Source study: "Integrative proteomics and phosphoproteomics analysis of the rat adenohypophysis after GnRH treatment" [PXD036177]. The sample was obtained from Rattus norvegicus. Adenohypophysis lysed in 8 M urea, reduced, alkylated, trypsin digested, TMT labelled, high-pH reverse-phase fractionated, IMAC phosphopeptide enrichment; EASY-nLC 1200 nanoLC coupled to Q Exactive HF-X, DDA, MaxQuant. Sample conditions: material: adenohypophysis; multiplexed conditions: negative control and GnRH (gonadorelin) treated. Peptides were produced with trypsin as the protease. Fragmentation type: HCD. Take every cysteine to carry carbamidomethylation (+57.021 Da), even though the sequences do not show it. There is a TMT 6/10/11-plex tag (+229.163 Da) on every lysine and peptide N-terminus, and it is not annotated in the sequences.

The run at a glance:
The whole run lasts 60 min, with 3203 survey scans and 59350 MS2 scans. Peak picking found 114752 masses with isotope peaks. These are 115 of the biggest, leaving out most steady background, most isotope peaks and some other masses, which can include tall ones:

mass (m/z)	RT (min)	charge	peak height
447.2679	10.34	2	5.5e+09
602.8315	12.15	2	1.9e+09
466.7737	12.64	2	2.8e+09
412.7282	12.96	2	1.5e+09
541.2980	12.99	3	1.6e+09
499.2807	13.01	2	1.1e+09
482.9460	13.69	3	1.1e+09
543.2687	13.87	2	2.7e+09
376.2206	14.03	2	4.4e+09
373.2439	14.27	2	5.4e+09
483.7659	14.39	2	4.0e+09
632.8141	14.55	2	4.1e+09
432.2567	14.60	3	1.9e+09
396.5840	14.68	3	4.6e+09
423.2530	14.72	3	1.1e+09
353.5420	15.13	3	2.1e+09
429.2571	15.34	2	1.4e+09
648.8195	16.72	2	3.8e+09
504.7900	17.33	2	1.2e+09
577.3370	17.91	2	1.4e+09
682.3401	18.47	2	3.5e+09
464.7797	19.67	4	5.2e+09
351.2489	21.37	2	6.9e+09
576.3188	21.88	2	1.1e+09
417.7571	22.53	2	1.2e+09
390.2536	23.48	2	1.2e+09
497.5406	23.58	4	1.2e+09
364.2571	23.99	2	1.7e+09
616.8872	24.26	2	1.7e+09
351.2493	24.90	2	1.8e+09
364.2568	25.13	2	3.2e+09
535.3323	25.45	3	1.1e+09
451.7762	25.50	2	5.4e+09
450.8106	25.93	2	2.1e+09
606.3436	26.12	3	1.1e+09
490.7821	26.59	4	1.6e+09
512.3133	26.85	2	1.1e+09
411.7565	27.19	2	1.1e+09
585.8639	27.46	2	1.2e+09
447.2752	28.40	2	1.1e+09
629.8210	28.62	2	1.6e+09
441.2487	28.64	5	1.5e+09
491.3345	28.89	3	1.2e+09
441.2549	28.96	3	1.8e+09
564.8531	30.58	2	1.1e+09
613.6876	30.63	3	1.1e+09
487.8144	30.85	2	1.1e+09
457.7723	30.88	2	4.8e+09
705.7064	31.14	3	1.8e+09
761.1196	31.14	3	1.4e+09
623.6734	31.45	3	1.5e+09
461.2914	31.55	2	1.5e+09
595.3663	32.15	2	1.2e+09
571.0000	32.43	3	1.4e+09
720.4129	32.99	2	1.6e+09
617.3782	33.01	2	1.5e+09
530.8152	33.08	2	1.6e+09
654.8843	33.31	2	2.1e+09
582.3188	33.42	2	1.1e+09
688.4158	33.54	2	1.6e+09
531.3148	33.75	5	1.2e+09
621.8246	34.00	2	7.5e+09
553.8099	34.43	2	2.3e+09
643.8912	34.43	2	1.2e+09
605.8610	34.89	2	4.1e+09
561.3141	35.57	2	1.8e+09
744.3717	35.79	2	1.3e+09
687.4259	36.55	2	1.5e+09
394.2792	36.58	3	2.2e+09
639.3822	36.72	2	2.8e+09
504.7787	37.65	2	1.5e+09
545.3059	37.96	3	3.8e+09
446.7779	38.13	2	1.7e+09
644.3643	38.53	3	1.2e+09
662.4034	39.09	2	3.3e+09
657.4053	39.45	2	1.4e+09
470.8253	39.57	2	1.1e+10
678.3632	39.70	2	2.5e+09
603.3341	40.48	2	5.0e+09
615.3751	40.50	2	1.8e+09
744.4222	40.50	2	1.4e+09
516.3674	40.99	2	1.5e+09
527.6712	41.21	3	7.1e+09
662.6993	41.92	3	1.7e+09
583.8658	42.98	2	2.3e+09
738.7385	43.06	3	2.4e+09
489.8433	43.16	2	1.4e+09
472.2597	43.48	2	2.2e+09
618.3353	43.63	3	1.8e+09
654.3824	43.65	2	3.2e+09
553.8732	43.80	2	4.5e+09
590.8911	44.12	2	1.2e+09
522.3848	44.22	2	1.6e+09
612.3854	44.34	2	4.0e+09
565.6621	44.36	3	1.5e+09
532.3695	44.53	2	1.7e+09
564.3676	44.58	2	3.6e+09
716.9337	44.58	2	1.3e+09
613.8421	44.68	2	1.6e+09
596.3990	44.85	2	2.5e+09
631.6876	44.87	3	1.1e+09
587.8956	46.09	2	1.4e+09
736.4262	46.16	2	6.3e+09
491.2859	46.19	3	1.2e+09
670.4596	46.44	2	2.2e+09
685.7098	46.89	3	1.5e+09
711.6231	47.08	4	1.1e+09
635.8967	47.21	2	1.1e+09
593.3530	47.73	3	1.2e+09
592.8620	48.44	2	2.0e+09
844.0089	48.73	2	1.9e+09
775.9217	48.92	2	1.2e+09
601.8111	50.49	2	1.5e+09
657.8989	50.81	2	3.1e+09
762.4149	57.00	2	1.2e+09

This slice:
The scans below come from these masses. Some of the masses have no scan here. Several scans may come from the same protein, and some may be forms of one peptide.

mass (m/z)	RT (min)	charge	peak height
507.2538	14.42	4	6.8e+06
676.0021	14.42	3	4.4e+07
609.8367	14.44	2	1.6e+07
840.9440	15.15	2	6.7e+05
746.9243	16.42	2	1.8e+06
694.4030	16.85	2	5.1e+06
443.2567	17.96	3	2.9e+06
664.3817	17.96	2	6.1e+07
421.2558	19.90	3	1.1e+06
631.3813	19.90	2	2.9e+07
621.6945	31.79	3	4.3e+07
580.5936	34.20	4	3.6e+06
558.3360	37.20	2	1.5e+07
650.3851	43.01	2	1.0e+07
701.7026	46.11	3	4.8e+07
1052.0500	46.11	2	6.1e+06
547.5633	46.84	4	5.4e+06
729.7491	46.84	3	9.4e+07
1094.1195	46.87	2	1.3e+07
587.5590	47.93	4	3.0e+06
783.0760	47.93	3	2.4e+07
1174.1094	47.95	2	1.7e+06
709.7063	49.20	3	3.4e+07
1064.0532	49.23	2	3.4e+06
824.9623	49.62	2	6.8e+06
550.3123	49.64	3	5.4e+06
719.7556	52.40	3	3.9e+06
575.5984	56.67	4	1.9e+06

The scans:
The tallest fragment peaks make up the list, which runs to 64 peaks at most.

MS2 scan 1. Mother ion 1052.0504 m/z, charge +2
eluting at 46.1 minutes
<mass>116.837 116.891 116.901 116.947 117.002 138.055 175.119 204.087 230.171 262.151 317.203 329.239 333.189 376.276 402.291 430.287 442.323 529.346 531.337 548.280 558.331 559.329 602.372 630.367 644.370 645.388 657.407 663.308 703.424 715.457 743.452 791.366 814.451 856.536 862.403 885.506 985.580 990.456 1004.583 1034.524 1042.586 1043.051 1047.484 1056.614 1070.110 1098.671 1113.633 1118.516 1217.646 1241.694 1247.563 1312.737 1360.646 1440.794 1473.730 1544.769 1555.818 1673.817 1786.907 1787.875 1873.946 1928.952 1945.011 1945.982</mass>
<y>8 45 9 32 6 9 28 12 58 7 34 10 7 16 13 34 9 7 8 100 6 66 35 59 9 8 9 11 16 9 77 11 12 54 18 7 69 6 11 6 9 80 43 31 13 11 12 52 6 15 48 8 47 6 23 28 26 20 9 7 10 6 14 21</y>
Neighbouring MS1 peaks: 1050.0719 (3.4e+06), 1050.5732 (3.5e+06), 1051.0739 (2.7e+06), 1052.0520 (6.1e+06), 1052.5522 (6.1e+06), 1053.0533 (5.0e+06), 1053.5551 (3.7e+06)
Best hit: SIEALLEAGQAQDSQASR (prob. 99%)
Source protein: Ribosome-binding protein 1 (Rrbp1, F1M853)
Labelled peaks: y1 at 175.119 | whole tag at 230.171 | y2 at 262.151 | b1 at 317.203 | y3 at 333.189 | a2 at 402.291 | b2 at 430.287 | a3 at 531.337 | y5 at 548.280 | b3 at 559.329 | a4 at 602.372 | b4 at 630.367 | y6 at 663.308 | a5 at 715.457 | b5 at 743.452 | y7 at 791.366 | b6 at 856.536 | y8 at 862.403 | b7 at 985.580 | y9 at 990.456 | prec-H2O++ at 1043.051 | y10 at 1047.484 | b8 at 1056.614 | b9 at 1113.633 | y11 at 1118.516 | b10 at 1241.694 | y12 at 1247.563 | b11 at 1312.737 | y13 at 1360.646 | b12 at 1440.794 | y14 at 1473.730 | y15 at 1544.769 | b13 at 1555.818 | y16 at 1673.817 | y17 at 1786.907

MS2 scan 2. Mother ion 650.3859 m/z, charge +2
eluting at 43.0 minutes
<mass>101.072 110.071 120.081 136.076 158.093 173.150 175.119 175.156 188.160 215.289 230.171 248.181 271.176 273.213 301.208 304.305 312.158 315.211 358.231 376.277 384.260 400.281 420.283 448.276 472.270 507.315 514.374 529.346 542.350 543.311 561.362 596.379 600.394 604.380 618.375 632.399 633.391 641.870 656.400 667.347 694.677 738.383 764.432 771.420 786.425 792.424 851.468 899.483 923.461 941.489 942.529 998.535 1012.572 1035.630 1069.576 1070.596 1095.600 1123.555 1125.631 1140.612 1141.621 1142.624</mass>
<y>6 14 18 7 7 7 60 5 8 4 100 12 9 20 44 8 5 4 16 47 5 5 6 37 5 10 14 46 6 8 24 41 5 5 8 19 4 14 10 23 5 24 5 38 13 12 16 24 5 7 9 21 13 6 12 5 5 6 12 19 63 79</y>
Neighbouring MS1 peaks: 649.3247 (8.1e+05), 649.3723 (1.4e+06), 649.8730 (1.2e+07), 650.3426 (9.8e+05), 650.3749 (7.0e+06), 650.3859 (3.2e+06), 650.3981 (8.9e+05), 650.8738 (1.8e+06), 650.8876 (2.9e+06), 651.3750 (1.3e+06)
Best hit: QNALDQLLR (prob. 99%)
Source protein: RBR-type E3 ubiquitin transferase (Rnf31, E9PU29)
Labelled peaks: Q immonium at 101.072 | y1-NH3 at 158.093 | y1 at 175.119 | whole tag at 230.171 | y2-NH3 at 271.176 | b1 at 358.231 | y3-NH3 at 384.260 | b2 at 472.270 | y4 at 529.346 | b3 at 543.311 | prec-NH3++ at 641.870 | b4 at 656.400 | b5 at 771.420 | b6 at 899.483 | y8 at 942.529 | b7 at 1012.572 | b8 at 1125.631

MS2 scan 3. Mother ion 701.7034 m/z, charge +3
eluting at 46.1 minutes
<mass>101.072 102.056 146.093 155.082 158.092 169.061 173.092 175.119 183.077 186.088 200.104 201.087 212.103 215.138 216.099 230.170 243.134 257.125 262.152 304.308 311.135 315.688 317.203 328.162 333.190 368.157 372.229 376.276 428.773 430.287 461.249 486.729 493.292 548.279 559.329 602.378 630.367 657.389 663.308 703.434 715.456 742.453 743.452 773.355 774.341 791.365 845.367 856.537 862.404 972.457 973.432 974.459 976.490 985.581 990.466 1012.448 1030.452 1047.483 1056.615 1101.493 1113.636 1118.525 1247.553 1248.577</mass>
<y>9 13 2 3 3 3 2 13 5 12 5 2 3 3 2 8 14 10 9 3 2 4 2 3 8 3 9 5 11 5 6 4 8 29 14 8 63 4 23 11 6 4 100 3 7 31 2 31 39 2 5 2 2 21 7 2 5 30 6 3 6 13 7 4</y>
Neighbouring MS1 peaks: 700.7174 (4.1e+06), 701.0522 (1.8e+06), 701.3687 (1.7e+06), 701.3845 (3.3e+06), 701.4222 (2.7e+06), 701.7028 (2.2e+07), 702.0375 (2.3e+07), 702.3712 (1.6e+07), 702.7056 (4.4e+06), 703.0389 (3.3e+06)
Same neutral mass as scan 1, in a different charge state and at about the same time. Recurring here: that scan's y5, y6, y7, y8, y9, y10, y11 and y12.
Best hit: SIEALLEAGQAQDSQASR (prob. 99%)
Source protein: Ribosome-binding protein 1 (Rrbp1, F1M853)
Labelled peaks: Q immonium at 101.072 | E immonium at 102.056 | y1-NH3 at 158.092 | int. EA-CO at 173.092 | y1 at 175.119 | int. EA-H2O at 183.077 | int. GQ at 186.088 | int. QA at 200.104 | int. EA at 201.087 | int. IE-CO at 215.138 | int. SQ at 216.099 | whole tag at 230.170 | int. IE at 243.134 | int. AGQ at 257.125 | y2 at 262.152 | b1 at 317.203 | int. QAQ at 328.162 | y3 at 333.190 | b2 at 430.287 | y4 at 461.249 | y9-H2O++ at 486.729 | y5 at 548.279 | b3 at 559.329 | b4 at 630.367 | y6 at 663.308 | a5 at 715.456 | b5 at 743.452 | y7-H2O at 773.355 | y7-NH3 at 774.341 | y7 at 791.365 | b6 at 856.537 | y8 at 862.404 | y9-H2O at 972.457 | y9-NH3 at 973.432 | b7 at 985.581 | y9 at 990.466 | y10-NH3 at 1030.452 | y10 at 1047.483 | b8 at 1056.615 | y11-NH3 at 1101.493 | b9 at 1113.636 | y11 at 1118.525 | y12 at 1247.553

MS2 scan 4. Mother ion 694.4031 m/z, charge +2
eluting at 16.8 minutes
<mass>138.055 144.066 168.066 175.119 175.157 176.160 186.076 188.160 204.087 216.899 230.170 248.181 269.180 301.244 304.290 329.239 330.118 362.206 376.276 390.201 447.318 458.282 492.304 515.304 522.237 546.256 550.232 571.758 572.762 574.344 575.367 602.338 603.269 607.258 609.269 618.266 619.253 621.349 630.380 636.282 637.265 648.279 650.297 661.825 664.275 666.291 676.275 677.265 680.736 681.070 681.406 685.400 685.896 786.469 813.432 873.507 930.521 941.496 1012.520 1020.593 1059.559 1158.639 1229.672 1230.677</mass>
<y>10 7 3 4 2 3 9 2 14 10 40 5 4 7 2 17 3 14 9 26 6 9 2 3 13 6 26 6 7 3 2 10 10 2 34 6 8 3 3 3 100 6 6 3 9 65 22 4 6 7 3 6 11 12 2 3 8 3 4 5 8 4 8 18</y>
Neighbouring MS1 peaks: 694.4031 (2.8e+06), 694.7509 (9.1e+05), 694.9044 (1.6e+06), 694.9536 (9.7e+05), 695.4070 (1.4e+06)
Best hit: VEGSPNQAK (prob. 99%)
Source protein: Ribosome-binding protein 1 (Rrbp1, F1M853)
Labelled peaks: whole tag at 230.170 | a1 at 301.244 | b1 at 329.239 | y1 at 376.276 | y2 at 447.318 | b2 at 458.282 | b3 at 515.304 | a4 at 574.344 | y3 at 575.367 | b4 at 602.338 | prec-H2O++ at 685.400 | prec-NH3++ at 685.896 | y5 at 786.469 | b6 at 813.432 | y6 at 873.507 | y7 at 930.521 | b7 at 941.496 | b8 at 1012.520 | y8 at 1059.559

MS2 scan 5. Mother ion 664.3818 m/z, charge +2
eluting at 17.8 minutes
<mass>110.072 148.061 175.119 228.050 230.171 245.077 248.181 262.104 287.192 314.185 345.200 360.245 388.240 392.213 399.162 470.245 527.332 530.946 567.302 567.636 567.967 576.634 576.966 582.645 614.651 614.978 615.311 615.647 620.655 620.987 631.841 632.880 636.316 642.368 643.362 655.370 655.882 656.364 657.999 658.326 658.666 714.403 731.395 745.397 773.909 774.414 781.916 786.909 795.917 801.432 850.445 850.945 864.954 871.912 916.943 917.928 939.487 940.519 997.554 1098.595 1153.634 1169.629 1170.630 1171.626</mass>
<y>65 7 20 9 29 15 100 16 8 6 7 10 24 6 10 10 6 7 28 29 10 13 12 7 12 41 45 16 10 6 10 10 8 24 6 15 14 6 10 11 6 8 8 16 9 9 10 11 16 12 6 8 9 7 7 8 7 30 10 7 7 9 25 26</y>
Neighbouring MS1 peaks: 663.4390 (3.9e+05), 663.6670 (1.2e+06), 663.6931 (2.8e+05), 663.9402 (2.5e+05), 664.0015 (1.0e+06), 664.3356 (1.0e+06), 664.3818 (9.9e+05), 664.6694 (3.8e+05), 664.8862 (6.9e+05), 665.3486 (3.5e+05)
Best hit: GTPTQSPVVGR (prob. 99%)
Source protein: Arf-GAP domain and FG repeat-containing protein 1 (Agfg1, Q4KLH5)
Labelled peaks: y1 at 175.119 | whole tag at 230.171 | b1 at 287.192 | y3-NH3 at 314.185 | a2 at 360.245 | b2 at 388.240 | y5 at 527.332 | prec-H2O++ at 655.370 | b5 at 714.403 | b6 at 801.432 | y9 at 940.519 | b8 at 997.554 | b10 at 1153.634

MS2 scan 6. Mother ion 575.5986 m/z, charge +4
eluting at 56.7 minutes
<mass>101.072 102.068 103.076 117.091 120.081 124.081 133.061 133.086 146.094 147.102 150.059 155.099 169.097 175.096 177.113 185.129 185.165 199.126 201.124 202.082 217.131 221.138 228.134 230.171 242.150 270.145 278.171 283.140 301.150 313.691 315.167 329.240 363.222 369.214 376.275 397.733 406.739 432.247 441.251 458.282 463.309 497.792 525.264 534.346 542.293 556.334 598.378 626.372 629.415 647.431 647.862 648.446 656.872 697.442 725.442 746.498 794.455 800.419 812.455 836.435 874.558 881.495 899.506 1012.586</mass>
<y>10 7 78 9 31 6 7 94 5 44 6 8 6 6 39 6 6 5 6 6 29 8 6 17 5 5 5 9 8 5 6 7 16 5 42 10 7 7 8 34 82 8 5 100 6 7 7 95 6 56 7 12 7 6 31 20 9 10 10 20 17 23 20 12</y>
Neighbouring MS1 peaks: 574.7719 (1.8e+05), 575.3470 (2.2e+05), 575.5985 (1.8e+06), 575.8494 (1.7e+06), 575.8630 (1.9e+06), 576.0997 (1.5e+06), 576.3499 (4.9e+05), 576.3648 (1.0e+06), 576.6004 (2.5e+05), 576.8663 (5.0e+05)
Best hit: VEPAVSSIVNSIQVLASK (prob. 99%)
Source protein: Ribosome-binding protein 1 (Rrbp1, F1M853)
Labelled peaks: Q immonium at 101.072 | int. PA at 169.097 | int. LA at 185.129 | int. SI at 201.124 | int. NS at 202.082 | int. QV at 228.134 | whole tag at 230.171 | int. IQ at 242.150 | int. VNS-H2O at 283.140 | int. VNS at 301.150 | int. NSI at 315.167 | b1 at 329.240 | y1 at 376.275 | b2 at 458.282 | y2 at 463.309 | y3 at 534.346 | a4 at 598.378 | b4 at 626.372 | y4-H2O at 629.415 | y4 at 647.431 | a5 at 697.442 | b5 at 725.442 | y5 at 746.498 | b6-H2O at 794.455 | y6 at 874.558 | b7-H2O at 881.495 | b7 at 899.506 | b8 at 1012.586

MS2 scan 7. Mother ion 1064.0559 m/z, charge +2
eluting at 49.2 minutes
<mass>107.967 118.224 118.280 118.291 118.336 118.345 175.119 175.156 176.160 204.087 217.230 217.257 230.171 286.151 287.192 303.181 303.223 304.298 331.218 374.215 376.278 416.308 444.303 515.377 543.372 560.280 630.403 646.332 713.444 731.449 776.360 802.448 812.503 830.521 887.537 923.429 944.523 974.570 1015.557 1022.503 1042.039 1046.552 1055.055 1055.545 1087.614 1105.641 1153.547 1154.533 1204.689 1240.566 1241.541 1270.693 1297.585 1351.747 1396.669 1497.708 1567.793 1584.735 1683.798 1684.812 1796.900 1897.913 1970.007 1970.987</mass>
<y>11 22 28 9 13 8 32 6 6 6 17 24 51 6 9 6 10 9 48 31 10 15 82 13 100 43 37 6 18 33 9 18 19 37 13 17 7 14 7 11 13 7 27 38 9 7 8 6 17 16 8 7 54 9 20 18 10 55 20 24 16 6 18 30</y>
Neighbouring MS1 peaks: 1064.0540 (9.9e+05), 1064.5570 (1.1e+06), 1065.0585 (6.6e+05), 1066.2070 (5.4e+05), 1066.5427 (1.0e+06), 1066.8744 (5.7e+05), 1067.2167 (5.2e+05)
Best hit: TLVSTVGSMVFSEGEAQR (prob. 99%)
Source protein: Ribosome-binding protein 1 (Rrbp1, F1M853)
Labelled peaks: y1 at 175.119 | whole tag at 230.171 | y2-NH3 at 286.151 | y2 at 303.181 | a1 at 303.223 | b1 at 331.218 | y3 at 374.215 | a2 at 416.308 | b2 at 444.303 | a3 at 515.377 | b3 at 543.372 | y5 at 560.280 | b4 at 630.403 | b5-H2O at 713.444 | b5 at 731.449 | y7 at 776.360 | b6-H2O at 812.503 | b6 at 830.521 | b7 at 887.537 | y8 at 923.429 | b8 at 974.570 | y9 at 1022.503 | prec-H2O++ at 1055.055 | prec-NH3++ at 1055.545 | b9-H2O at 1087.614 | y10 at 1153.547 | b10 at 1204.689 | y11 at 1240.566 | y12 at 1297.585 | b11 at 1351.747 | y13 at 1396.669 | y14 at 1497.708 | b13 at 1567.793 | y15 at 1584.735 | y16 at 1683.798 | y16 iso1 at 1684.812 | y17 at 1796.900

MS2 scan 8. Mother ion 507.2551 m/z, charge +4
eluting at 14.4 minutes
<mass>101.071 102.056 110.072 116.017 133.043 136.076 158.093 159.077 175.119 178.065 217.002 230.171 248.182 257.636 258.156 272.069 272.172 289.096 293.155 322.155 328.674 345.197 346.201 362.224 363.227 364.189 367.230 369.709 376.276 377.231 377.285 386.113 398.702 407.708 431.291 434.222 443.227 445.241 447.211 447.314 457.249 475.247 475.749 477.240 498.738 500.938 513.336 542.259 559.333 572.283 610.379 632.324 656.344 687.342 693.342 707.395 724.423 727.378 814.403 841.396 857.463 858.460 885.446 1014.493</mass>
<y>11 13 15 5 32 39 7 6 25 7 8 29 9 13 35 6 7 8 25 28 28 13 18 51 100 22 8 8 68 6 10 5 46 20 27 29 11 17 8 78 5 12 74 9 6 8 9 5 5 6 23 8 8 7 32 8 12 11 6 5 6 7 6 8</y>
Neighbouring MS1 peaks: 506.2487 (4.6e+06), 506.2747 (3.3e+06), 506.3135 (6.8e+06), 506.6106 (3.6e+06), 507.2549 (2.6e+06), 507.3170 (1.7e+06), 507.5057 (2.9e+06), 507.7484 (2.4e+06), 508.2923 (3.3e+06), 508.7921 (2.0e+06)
Best hit: HM[Oxidation]AAASAECQNYAK (prob. 99%)
Source protein: Ribosome-binding protein 1 (Rrbp1, F1M853)
Labelled peaks: Q immonium at 101.071 | E immonium at 102.056 | H immonium at 110.072 | C(cam) immonium at 133.043 | Y immonium at 136.076 | int. AS at 159.077 | whole tag at 230.171 | b2++ at 257.636 | int. CQ at 289.096 | b3++ at 293.155 | b4++ at 328.674 | b5++ at 364.189 | b1 at 367.230 | y1 at 376.276 | b6-H2O++ at 398.702 | b6++ at 407.708 | b7-H2O++ at 434.222 | b7++ at 443.227 | y2 at 447.314 | y3 at 610.379 | b4 at 656.344 | y4-NH3 at 707.395 | y4 at 724.423 | b5 at 727.378 | b6 at 814.403 | b7 at 885.446 | b8 at 1014.493

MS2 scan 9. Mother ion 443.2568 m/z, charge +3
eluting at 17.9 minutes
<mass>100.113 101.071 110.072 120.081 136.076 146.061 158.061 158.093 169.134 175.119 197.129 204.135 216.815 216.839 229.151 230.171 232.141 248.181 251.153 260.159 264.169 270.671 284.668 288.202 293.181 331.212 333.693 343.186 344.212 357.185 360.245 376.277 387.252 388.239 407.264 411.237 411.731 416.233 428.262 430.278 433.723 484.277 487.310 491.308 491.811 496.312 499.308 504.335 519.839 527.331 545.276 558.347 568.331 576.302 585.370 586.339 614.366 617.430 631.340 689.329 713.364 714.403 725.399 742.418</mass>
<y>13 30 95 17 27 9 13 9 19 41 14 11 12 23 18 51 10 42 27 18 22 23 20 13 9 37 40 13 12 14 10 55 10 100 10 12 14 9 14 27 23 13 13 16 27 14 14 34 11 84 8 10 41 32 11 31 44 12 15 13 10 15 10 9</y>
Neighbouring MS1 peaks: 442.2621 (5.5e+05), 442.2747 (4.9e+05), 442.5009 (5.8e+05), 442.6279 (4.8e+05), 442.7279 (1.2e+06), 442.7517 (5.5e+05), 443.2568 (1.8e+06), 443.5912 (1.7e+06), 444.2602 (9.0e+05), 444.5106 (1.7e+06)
Same neutral mass as scan 5, in a different charge state and at about the same time. Recurring here: that scan's b2, b5, y1 and y5.
Best hit: GTPTQSPVVGR (prob. 99%)
Source protein: Arf-GAP domain and FG repeat-containing protein 1 (Agfg1, Q4KLH5)
Labelled peaks: Q immonium at 101.071 | y1-NH3 at 158.093 | y1 at 175.119 | whole tag at 230.171 | y2 at 232.141 | y5++ at 264.169 | y3 at 331.212 | a2 at 360.245 | b2 at 388.239 | y4 at 430.278 | y5 at 527.331 | a4 at 558.347 | b4-H2O at 568.331 | b4 at 586.339 | y6 at 614.366 | b5 at 714.403 | y7-NH3 at 725.399 | y7 at 742.418

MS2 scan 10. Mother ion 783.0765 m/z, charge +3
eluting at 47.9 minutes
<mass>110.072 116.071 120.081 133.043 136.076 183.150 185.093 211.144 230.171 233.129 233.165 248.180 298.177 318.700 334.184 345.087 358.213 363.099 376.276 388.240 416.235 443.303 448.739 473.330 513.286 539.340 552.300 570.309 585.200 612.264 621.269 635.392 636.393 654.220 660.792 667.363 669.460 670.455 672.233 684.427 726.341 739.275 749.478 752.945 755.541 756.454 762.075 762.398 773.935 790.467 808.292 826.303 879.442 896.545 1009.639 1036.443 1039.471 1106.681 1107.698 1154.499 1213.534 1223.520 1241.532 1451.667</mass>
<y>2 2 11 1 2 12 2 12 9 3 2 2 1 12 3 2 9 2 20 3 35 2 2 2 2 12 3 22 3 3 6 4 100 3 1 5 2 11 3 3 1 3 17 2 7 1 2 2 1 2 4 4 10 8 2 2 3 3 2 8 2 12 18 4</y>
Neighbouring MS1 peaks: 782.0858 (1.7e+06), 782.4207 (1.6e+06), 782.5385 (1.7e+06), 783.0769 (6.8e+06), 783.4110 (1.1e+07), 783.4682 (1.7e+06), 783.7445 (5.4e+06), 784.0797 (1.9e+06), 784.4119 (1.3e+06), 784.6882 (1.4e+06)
Best hit: GEPGPPDCDSPLFLPYK (prob. 99%)
Source protein: Ribosome-binding protein 1 (Rrbp1, F1M853)
Labelled peaks: F immonium at 120.081 | C(cam) immonium at 133.043 | Y immonium at 136.076 | int. PL-CO at 183.150 | int. SP at 185.093 | int. PL at 211.144 | whole tag at 230.171 | int. SPL at 298.177 | y3++ at 318.700 | int. CDS-H2O at 345.087 | int. PLF at 358.213 | int. CDS at 363.099 | y1 at 376.276 | a2 at 388.240 | b2 at 416.235 | b3 at 513.286 | y2 at 539.340 | b4-H2O at 552.300 | b4 at 570.309 | int. PPDCD at 585.200 | y3 at 636.393 | b5 at 667.363 | int. PPDCDS at 672.233 | y4 at 749.478 | b7 at 879.442 | y5 at 896.545 | y6 at 1009.639 | b8 at 1039.471 | y7 at 1106.681 | b9 at 1154.499 | a10 at 1213.534 | b10-H2O at 1223.520 | b10 at 1241.532 | b12 at 1451.667

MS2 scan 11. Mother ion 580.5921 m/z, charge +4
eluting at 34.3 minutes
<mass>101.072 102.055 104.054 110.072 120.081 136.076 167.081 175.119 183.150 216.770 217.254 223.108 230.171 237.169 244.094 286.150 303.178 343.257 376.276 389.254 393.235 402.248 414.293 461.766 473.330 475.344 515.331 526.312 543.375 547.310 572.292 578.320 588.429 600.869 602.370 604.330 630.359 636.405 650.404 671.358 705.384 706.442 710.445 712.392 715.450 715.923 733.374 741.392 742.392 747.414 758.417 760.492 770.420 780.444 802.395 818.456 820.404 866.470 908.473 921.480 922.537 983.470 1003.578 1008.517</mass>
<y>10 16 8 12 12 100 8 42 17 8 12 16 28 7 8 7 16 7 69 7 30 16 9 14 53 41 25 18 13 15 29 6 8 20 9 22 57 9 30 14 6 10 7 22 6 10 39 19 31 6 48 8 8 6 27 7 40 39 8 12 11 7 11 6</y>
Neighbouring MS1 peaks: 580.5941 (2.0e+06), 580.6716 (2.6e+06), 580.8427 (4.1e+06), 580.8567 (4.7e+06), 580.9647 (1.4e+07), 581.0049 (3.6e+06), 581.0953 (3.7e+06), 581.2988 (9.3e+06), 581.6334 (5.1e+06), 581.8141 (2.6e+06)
Best hit: KRPASMAVMEGDLVK (prob. 99%)
Source protein: Rho GTPase-activating protein 17 (Arhgap17, Q99N37)
Labelled peaks: E immonium at 102.055 | M immonium at 104.054 | whole tag at 230.171 | y1 at 376.276 | y2 at 475.344 | y14+++ at 578.320 | y3 at 588.429 | b7++ at 600.869 | b8++ at 650.404 | b9++ at 715.923 | b10++ at 780.444 | b12++ at 866.470
Likely also present: YPGGESYQDLVQR/3 at m/z 580.96, with y1 at 175.119 | y2 at 303.178 | y3 at 402.248 | y4 at 515.331 | b3 at 547.310 | b4 at 604.330 | y5 at 630.359 | b5 at 733.374 | y6 at 758.417 | b6 at 820.404 | y7 at 921.480 | b7 at 983.470 | y8 at 1008.517

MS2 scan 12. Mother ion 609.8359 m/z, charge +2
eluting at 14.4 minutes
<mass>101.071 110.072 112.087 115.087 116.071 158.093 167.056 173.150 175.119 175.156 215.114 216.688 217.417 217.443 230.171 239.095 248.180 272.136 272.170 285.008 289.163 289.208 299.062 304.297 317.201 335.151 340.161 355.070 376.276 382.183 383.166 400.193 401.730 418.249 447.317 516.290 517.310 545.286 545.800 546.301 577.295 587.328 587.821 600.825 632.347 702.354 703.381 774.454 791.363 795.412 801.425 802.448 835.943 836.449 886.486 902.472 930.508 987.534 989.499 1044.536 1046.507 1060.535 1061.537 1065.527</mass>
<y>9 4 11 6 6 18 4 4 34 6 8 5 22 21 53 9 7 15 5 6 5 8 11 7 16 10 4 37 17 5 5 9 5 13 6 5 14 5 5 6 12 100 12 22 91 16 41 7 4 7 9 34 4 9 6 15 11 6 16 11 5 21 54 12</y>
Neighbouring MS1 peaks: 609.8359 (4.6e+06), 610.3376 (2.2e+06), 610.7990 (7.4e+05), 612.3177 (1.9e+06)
Best hit: STVDAVQGGR (prob. 99%)
Source protein: RBR-type E3 ubiquitin transferase (Rnf31, E9PU29)
Labelled peaks: Q immonium at 101.071 | R-NH3 immonium at 112.087 | y1-NH3 at 158.093 | y1 at 175.119 | y2-NH3 at 215.114 | whole tag at 230.171 | y3-NH3 at 272.136 | y3 at 289.163 | a1 at 289.208 | b1 at 317.201 | y4-NH3 at 400.193 | b2 at 418.249 | y5 at 516.290 | b3 at 517.310 | y6 at 587.328 | prec-H2O++ at 600.825 | b4 at 632.347 | y7 at 702.354 | b5 at 703.381 | a6 at 774.454 | y8 at 801.425 | b6 at 802.448 | y9 at 902.472 | b7 at 930.508 | b8 at 987.534

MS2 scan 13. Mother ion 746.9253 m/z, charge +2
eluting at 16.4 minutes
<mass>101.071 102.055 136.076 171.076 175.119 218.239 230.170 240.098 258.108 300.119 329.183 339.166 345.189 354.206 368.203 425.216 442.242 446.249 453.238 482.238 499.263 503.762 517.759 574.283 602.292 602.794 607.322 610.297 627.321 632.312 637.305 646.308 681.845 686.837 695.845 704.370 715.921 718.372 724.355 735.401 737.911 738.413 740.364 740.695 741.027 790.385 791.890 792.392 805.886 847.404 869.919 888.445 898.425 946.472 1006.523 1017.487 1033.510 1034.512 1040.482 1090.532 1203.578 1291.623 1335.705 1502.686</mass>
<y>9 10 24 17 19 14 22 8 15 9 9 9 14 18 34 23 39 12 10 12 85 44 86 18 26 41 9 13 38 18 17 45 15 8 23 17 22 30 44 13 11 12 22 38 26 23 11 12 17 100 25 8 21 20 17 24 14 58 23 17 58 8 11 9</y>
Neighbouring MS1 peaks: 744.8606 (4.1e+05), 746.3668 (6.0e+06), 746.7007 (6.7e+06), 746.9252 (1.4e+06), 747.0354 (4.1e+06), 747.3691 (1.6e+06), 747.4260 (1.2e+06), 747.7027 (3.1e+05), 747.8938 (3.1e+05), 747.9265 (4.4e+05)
Best hit: TDTVANQGTK (prob. 60%)
Source protein: Ribosome-binding protein 1 (Rrbp1, F1M853), if the peptide is right
Labelled peaks: Q immonium at 101.071 | whole tag at 230.170 | b2 at 446.249 | prec-H2O++ at 737.911 | prec-NH3++ at 738.413

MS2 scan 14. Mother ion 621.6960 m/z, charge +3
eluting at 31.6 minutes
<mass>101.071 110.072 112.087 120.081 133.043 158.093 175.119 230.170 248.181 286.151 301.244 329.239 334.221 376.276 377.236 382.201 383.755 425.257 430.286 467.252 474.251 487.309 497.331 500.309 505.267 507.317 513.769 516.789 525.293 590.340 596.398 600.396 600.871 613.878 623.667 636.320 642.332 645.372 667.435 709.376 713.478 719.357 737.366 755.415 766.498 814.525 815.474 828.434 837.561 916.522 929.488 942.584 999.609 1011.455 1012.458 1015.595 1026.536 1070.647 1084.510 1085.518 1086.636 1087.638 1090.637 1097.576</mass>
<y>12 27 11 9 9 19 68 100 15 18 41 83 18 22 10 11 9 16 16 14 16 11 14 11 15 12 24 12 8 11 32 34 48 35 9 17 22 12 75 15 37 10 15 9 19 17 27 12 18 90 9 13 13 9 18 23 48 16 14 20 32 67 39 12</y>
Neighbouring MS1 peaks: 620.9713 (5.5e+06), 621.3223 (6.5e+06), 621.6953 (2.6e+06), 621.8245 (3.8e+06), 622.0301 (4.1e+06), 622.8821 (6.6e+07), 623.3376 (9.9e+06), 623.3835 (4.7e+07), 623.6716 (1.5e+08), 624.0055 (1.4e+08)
Best hit: VPAVAVAPTSVHSSVGR (prob. 99%)
Source protein: Ribosome-binding protein 1 (Rrbp1, F1M853)
Labelled peaks: H immonium at 110.072 | R-NH3 immonium at 112.087 | y1-NH3 at 158.093 | y1 at 175.119 | whole tag at 230.170 | a1 at 301.244 | b1 at 329.239 | b3 at 497.331 | y5 at 505.267 | y10++ at 513.769 | b4 at 596.398 | y6 at 642.332 | b5 at 667.435 | b6 at 766.498 | y8 at 828.434 | y9 at 929.488 | y10 at 1026.536 | y11 at 1097.576
Likely also present: DYQTLPDGHMPAMR/3 at m/z 620.97, with y4 at 474.251 | b3 at 636.320 | b4 at 737.366 | y9 at 1011.455

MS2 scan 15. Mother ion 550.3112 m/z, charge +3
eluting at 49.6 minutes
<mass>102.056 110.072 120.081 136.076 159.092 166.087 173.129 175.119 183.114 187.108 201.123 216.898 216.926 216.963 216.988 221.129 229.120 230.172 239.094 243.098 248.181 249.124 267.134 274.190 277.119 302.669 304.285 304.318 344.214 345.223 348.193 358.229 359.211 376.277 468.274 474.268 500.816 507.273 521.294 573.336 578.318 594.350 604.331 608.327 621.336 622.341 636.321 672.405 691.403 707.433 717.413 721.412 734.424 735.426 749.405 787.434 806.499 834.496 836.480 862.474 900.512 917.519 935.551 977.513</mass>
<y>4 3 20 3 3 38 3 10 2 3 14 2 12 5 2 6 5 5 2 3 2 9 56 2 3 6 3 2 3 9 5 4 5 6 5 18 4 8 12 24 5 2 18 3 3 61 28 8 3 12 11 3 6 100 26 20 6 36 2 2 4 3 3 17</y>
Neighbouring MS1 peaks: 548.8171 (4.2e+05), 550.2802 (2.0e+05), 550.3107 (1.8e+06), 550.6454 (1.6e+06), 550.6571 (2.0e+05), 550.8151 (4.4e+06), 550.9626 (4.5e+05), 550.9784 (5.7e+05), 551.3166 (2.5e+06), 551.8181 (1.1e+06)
Best hit: NYELLDVVEAVR (prob. 99%)
Source protein: RBR-type E3 ubiquitin transferase (Rnf31, E9PU29)
Labelled peaks: E immonium at 102.056 | Y immonium at 136.076 | y1 at 175.119 | whole tag at 230.172 | y2 at 274.190 | b1 at 344.214 | y3 at 345.223 | y4 at 474.268 | b2 at 507.273 | y5 at 573.336 | a3 at 608.327 | b3 at 636.321 | y6 at 672.405 | a4 at 721.412 | b4 at 749.405 | y7 at 787.434 | y8 at 900.512 | b6 at 977.513

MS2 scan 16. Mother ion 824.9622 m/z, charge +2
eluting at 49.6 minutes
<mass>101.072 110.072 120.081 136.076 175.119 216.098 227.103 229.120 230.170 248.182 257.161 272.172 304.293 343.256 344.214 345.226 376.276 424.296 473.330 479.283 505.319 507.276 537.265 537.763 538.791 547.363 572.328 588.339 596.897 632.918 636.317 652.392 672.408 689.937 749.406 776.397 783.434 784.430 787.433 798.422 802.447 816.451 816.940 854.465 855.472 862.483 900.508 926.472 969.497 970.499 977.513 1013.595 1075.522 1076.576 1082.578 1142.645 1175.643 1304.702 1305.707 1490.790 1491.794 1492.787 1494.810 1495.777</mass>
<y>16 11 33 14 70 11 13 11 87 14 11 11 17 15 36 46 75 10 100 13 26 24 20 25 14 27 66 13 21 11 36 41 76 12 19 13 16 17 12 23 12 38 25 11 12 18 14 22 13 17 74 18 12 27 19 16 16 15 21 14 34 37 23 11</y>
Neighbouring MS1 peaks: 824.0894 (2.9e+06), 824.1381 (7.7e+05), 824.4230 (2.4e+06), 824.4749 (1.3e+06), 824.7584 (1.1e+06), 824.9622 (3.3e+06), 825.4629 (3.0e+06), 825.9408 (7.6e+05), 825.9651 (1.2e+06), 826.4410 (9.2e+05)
Same neutral mass as scan 15, at another charge and at about the same time. Recurring here: scan 15's b3, b4, b6, y1, y3, y6, y7 and y8.
Best hit: NYELLDVVEAVR (prob. 99%)
Source protein: RBR-type E3 ubiquitin transferase (Rnf31, E9PU29)
Labelled peaks: Y immonium at 136.076 | y1 at 175.119 | whole tag at 230.170 | y2-NH3 at 257.161 | b1 at 344.214 | y3 at 345.226 | a2 at 479.283 | b2 at 507.276 | b3 at 636.317 | y6 at 672.408 | b4 at 749.406 | y7 at 787.433 | prec-NH3++ at 816.451 | b5 at 862.483 | y8 at 900.508 | b6 at 977.513 | y9 at 1013.595 | b7 at 1076.576 | y10 at 1142.645 | b8 at 1175.643 | b9 at 1304.702 | y11 at 1305.707
Likely also present: NLDPEQM[Oxidation]SQVLDAMFEK/3 at m/z 823.76, with y1 at 376.276 | y2 at 505.319 | b3 at 572.328 | y3 at 652.392 | y4 at 783.434 | b5 at 798.422 | y5 at 854.465 | y6 at 969.497 | y7 at 1082.578

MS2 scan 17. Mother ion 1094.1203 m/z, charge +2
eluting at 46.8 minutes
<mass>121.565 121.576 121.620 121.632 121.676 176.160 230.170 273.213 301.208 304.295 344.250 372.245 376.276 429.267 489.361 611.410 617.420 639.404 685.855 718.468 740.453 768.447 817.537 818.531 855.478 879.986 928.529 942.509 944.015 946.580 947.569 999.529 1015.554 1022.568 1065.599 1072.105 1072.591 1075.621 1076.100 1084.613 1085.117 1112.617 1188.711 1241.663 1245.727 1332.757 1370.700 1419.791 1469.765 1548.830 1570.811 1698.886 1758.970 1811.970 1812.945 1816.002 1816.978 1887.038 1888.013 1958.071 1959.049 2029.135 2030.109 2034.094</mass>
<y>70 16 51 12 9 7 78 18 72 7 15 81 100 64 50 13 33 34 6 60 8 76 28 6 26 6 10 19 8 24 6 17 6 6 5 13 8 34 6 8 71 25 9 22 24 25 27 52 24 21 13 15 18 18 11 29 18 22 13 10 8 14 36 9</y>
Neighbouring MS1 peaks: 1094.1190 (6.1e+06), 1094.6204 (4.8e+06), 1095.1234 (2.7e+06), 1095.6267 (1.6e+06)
Best hit: AAGPLESSGIEEVTQLK (prob. 99%)
Source protein: Ribosome-binding protein 1 (Rrbp1, F1M853)
Labelled peaks: whole tag at 230.170 | a1 at 273.213 | b1 at 301.208 | a2 at 344.250 | b2 at 372.245 | y1 at 376.276 | b3 at 429.267 | y2 at 489.361 | a5 at 611.410 | y3 at 617.420 | b5 at 639.404 | y4 at 718.468 | a6 at 740.453 | b6 at 768.447 | y5 at 817.537 | b7 at 855.478 | y14++ at 879.986 | b8 at 942.509 | y16++ at 944.015 | y6 at 946.580 | b9 at 999.529 | y7 at 1075.621 | prec-H2O++ at 1085.117 | b10 at 1112.617 | y8 at 1188.711 | b11 at 1241.663 | y9 at 1245.727 | y10 at 1332.757 | b12 at 1370.700 | y11 at 1419.791 | b13 at 1469.765 | y12 at 1548.830 | b14 at 1570.811 | b15 at 1698.886 | y14 at 1758.970 | b16 at 1811.970 | y15 at 1816.002 | y16 at 1887.038

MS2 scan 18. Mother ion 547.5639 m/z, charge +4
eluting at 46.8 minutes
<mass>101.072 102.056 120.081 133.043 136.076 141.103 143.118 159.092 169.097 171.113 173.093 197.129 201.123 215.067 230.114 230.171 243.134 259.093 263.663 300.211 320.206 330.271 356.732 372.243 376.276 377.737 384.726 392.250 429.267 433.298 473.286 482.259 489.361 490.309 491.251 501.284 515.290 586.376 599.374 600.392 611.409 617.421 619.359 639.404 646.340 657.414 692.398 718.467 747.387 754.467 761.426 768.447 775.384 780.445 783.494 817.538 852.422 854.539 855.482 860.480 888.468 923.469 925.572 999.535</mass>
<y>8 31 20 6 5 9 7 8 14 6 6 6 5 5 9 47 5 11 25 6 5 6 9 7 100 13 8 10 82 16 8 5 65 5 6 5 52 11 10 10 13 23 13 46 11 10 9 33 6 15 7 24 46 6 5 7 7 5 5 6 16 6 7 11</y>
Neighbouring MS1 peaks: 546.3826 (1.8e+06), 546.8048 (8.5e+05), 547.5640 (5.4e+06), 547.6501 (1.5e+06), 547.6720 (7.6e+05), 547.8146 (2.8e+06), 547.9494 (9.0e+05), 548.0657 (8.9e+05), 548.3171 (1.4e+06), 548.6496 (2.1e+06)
Same neutral mass as scan 17, in a different charge state and at about the same time. The peaks in common include scan 17's b6, b7, b9, y1, y2, y3, y4 and y5.
Best hit: AAGPLESSGIEEVTQLK (prob. 99%)
Source protein: Ribosome-binding protein 1 (Rrbp1, F1M853)
Labelled peaks: Q immonium at 101.072 | E immonium at 102.056 | int. GI-CO at 143.118 | int. GI at 171.113 | int. VT at 201.123 | int. TQ at 230.114 | whole tag at 230.171 | int. LE at 243.134 | int. EE at 259.093 | b2 at 372.243 | y1 at 376.276 | b3 at 429.267 | y2 at 489.361 | y3-NH3 at 600.392 | a5 at 611.409 | y3 at 617.421 | b5 at 639.404 | y4 at 718.467 | b6 at 768.447 | y5 at 817.538 | b7 at 855.482 | b9 at 999.535

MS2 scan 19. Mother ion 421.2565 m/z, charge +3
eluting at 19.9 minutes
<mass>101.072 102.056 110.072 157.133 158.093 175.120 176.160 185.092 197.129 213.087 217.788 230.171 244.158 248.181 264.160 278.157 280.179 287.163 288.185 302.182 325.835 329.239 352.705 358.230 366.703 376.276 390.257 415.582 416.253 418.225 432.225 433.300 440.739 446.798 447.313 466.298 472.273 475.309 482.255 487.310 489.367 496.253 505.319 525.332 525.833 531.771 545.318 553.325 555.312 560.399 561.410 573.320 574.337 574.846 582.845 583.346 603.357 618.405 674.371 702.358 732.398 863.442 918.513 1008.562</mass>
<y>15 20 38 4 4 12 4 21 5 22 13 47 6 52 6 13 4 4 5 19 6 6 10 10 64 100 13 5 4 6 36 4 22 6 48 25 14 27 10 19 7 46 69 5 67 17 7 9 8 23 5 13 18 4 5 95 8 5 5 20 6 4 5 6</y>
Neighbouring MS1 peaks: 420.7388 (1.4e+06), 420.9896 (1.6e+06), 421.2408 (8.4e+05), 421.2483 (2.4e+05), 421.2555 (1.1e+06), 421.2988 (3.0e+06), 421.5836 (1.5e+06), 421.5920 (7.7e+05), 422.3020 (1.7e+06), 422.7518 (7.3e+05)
Best hit: QNTELAK (prob. 99%)
Source protein: Ribosome-binding protein 1 (Rrbp1, F1M853)
Labelled peaks: Q immonium at 101.072 | E immonium at 102.056 | whole tag at 230.171 | y6+++ at 302.182 | b1 at 358.230 | y1 at 376.276 | prec-NH3+++ at 415.582 | y2 at 447.313 | b2 at 472.273 | b3-H2O at 555.312 | y3 at 560.399 | b3 at 573.320 | a4 at 674.371 | b4 at 702.358
Likely also present: VHHEMQALEK/4 at m/z 420.74, with b2 at 466.298 | y2 at 505.319 | b3 at 603.357 | y3 at 618.405 | b4 at 732.398 | b5 at 863.442

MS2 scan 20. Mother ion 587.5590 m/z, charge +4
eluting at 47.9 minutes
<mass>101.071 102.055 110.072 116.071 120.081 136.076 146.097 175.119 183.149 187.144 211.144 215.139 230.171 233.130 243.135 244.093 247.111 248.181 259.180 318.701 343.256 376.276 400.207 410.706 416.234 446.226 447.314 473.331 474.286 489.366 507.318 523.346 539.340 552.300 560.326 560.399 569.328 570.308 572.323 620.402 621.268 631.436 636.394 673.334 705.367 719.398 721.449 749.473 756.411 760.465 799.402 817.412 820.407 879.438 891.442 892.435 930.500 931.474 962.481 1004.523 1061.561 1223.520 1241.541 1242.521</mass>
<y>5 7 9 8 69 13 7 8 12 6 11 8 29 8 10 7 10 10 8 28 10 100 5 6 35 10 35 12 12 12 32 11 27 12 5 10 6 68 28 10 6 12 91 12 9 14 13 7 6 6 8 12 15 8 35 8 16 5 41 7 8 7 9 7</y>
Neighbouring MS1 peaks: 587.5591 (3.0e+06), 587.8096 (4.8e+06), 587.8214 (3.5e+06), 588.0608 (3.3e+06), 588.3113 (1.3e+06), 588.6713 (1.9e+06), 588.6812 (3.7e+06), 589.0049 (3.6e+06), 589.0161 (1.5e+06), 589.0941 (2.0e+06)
Same neutral mass as scan 10, at another charge and at about the same time. The peaks in common include scan 10's b4, b7, b10, y1, y2, y3, y3++ and y4.
Best hit: GEPGPPDCDSPLFLPYK (prob. 99%)
Source protein: Ribosome-binding protein 1 (Rrbp1, F1M853)
Labelled peaks: E immonium at 102.055 | F immonium at 120.081 | Y immonium at 136.076 | int. PL-CO at 183.149 | int. PL at 211.144 | whole tag at 230.171 | y3++ at 318.701 | y1 at 376.276 | b2 at 416.234 | y2 at 539.340 | b4-H2O at 552.300 | b4 at 570.308 | y3 at 636.394 | y4 at 749.473 | b7 at 879.438 | b10-H2O at 1223.520 | b10 at 1241.541

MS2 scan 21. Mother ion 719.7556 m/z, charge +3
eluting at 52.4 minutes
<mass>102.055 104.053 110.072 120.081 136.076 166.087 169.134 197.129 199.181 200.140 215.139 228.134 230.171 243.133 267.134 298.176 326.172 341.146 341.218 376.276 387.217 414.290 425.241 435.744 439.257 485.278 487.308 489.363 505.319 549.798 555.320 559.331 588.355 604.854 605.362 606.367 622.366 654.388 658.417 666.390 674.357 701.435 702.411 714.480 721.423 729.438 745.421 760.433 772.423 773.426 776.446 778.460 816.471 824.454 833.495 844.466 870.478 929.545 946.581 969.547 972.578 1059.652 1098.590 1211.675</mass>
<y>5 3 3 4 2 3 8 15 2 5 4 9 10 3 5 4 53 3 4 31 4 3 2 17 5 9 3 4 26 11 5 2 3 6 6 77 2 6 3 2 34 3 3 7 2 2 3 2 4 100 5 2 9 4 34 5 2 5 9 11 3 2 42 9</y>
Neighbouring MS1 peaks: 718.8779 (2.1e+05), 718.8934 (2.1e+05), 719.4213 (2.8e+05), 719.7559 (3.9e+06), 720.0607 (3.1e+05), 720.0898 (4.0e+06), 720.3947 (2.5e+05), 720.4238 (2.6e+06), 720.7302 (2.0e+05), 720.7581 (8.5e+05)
Best hit: SELDVPVEILNITEK (prob. 99%)
Source protein: Protein strawberry notch homolog 1 (Sbno1, Q5BJL5)
Labelled peaks: E immonium at 102.055 | int. VP-CO at 169.134 | int. VP at 197.129 | int. LN-CO at 200.140 | int. IT at 215.139 | int. LN at 228.134 | whole tag at 230.171 | int. EL at 243.133 | int. PVE at 326.172 | int. ILN at 341.218 | y1 at 376.276 | int. LDVP at 425.241 | int. PVEI at 439.257 | y2-H2O at 487.308 | y2 at 505.319 | b3 at 559.331 | y3-H2O at 588.355 | y3 at 606.367 | b4 at 674.357 | y4-H2O at 701.435 | b5 at 773.426 | y5-NH3 at 816.471 | y5 at 833.495 | b6 at 870.478 | y6-NH3 at 929.545 | y6 at 946.581 | b7 at 969.547 | b8 at 1098.590 | b9 at 1211.675

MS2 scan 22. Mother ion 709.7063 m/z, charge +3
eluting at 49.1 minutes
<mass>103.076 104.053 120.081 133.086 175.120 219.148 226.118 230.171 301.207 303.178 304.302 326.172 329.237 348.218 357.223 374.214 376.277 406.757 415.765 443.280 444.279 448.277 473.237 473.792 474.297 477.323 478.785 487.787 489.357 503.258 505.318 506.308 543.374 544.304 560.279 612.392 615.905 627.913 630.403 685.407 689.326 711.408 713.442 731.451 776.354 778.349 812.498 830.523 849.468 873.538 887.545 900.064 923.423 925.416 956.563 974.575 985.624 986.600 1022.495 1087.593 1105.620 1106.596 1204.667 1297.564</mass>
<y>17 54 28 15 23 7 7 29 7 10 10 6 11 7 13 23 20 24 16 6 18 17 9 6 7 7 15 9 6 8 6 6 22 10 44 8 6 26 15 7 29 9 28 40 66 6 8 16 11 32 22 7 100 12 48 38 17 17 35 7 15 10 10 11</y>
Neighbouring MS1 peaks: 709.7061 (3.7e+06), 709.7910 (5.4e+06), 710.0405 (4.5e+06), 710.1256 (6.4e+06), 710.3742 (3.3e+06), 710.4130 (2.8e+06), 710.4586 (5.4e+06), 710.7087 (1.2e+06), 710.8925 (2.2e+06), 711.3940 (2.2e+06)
Same neutral mass as scan 7, in a different charge state and at about the same time. Shared peaks include scan 7's y1, y2, y3, y5, y7, y8, y9 and y12.
Best hit: TLVSTVGSMVFSEGEAQR (prob. 99%)
Source protein: Ribosome-binding protein 1 (Rrbp1, F1M853)
Labelled peaks: M immonium at 104.053 | F immonium at 120.081 | y1 at 175.120 | whole tag at 230.171 | y2 at 303.178 | y3 at 374.214 | y4 at 503.258 | b3 at 543.374 | y5 at 560.279 | b4-H2O at 612.392 | b4 at 630.403 | y6 at 689.326 | b5-H2O at 713.442 | b5 at 731.451 | y7 at 776.354 | b6-H2O at 812.498 | b6 at 830.523 | b7 at 887.545 | y8 at 923.423 | b8-H2O at 956.563 | b8 at 974.575 | y9 at 1022.495 | b9-H2O at 1087.593 | b9 at 1105.620 | b10 at 1204.667 | y12 at 1297.564

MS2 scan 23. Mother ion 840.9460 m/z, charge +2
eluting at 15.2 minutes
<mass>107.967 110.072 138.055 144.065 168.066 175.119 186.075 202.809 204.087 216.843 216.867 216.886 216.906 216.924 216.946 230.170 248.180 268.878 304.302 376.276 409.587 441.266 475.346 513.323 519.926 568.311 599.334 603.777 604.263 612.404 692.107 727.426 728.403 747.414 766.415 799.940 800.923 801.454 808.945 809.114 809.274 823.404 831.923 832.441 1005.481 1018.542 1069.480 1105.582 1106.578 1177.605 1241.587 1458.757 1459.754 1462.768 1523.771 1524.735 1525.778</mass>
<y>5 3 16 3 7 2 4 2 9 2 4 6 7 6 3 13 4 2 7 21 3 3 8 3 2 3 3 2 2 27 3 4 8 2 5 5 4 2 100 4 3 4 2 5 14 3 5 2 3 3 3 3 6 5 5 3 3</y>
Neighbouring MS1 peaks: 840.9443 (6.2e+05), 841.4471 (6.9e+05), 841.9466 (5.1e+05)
Best hit: M[Oxidation]QASYQDHVK (prob. 99%)
Source protein: Ribosome-binding protein 1 (Rrbp1, F1M853)
Labelled peaks: H immonium at 110.072 | whole tag at 230.170 | y1 at 376.276 | b2-CH4SO at 441.266 | y2 at 475.346 | b4-CH4SO at 599.334 | b8++ at 603.777 | y3 at 612.404 | y4 at 727.426 | prec-CH4SO++ at 808.945 | prec-H2O++ at 831.923 | prec-NH3++ at 832.441 | b7-CH4SO at 1005.481 | y6 at 1018.542 | b7 at 1069.480 | y7 at 1105.582

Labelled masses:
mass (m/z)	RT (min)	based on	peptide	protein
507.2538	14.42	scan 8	HM[Oxidation]AAASAECQNYAK	Rrbp1
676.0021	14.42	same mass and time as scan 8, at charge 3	HM[Oxidation]AAASAECQNYAK	Rrbp1
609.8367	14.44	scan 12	STVDAVQGGR	Rnf31
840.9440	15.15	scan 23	M[Oxidation]QASYQDHVK	Rrbp1
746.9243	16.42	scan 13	TDTVANQGTK (uncertain)	Rrbp1, if the peptide is right
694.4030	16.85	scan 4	VEGSPNQAK	Rrbp1
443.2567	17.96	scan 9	GTPTQSPVVGR	Agfg1
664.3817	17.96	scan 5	GTPTQSPVVGR	Agfg1
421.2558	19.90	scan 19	QNTELAK	Rrbp1
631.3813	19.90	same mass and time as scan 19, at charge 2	QNTELAK	Rrbp1
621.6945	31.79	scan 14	VPAVAVAPTSVHSSVGR	Rrbp1
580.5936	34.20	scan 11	KRPASMAVMEGDLVK	Arhgap17
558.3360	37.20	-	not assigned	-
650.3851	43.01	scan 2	QNALDQLLR	Rnf31
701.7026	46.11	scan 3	SIEALLEAGQAQDSQASR	Rrbp1
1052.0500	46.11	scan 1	SIEALLEAGQAQDSQASR	Rrbp1
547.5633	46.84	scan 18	AAGPLESSGIEEVTQLK	Rrbp1
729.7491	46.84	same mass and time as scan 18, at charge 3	AAGPLESSGIEEVTQLK	Rrbp1
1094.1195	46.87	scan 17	AAGPLESSGIEEVTQLK	Rrbp1
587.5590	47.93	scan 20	GEPGPPDCDSPLFLPYK	Rrbp1
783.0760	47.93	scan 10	GEPGPPDCDSPLFLPYK	Rrbp1
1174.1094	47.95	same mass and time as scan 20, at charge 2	GEPGPPDCDSPLFLPYK	Rrbp1
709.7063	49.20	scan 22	TLVSTVGSMVFSEGEAQR	Rrbp1
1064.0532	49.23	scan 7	TLVSTVGSMVFSEGEAQR	Rrbp1
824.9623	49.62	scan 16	NYELLDVVEAVR	Rnf31
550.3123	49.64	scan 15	NYELLDVVEAVR	Rnf31
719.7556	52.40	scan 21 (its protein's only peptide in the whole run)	SELDVPVEILNITEK	Sbno1 (rests on one peptide)
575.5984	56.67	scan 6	VEPAVSSIVNSIQVLASK	Rrbp1

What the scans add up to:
- Scans 1, 3, 4, 6, 7, 8, 10, 14, 17, 18, 19, 20, 22 and 23: 10 peptides of Ribosome-binding protein 1 (Rrbp1, F1M853). These scans cover residues 102-118, 149-166, 632-640, 685-719, 812-821, 870-876, 1009-1026, 1255-1268 and 1377-1393 of its 1453 residues. Scan 13 may belong here too.
- Scans 2, 12, 15 and 16: 3 peptides of RBR-type E3 ubiquitin transferase (Rnf31, E9PU29). These scans cover residues 106-115, 170-178 and 662-673 of its 1062 residues.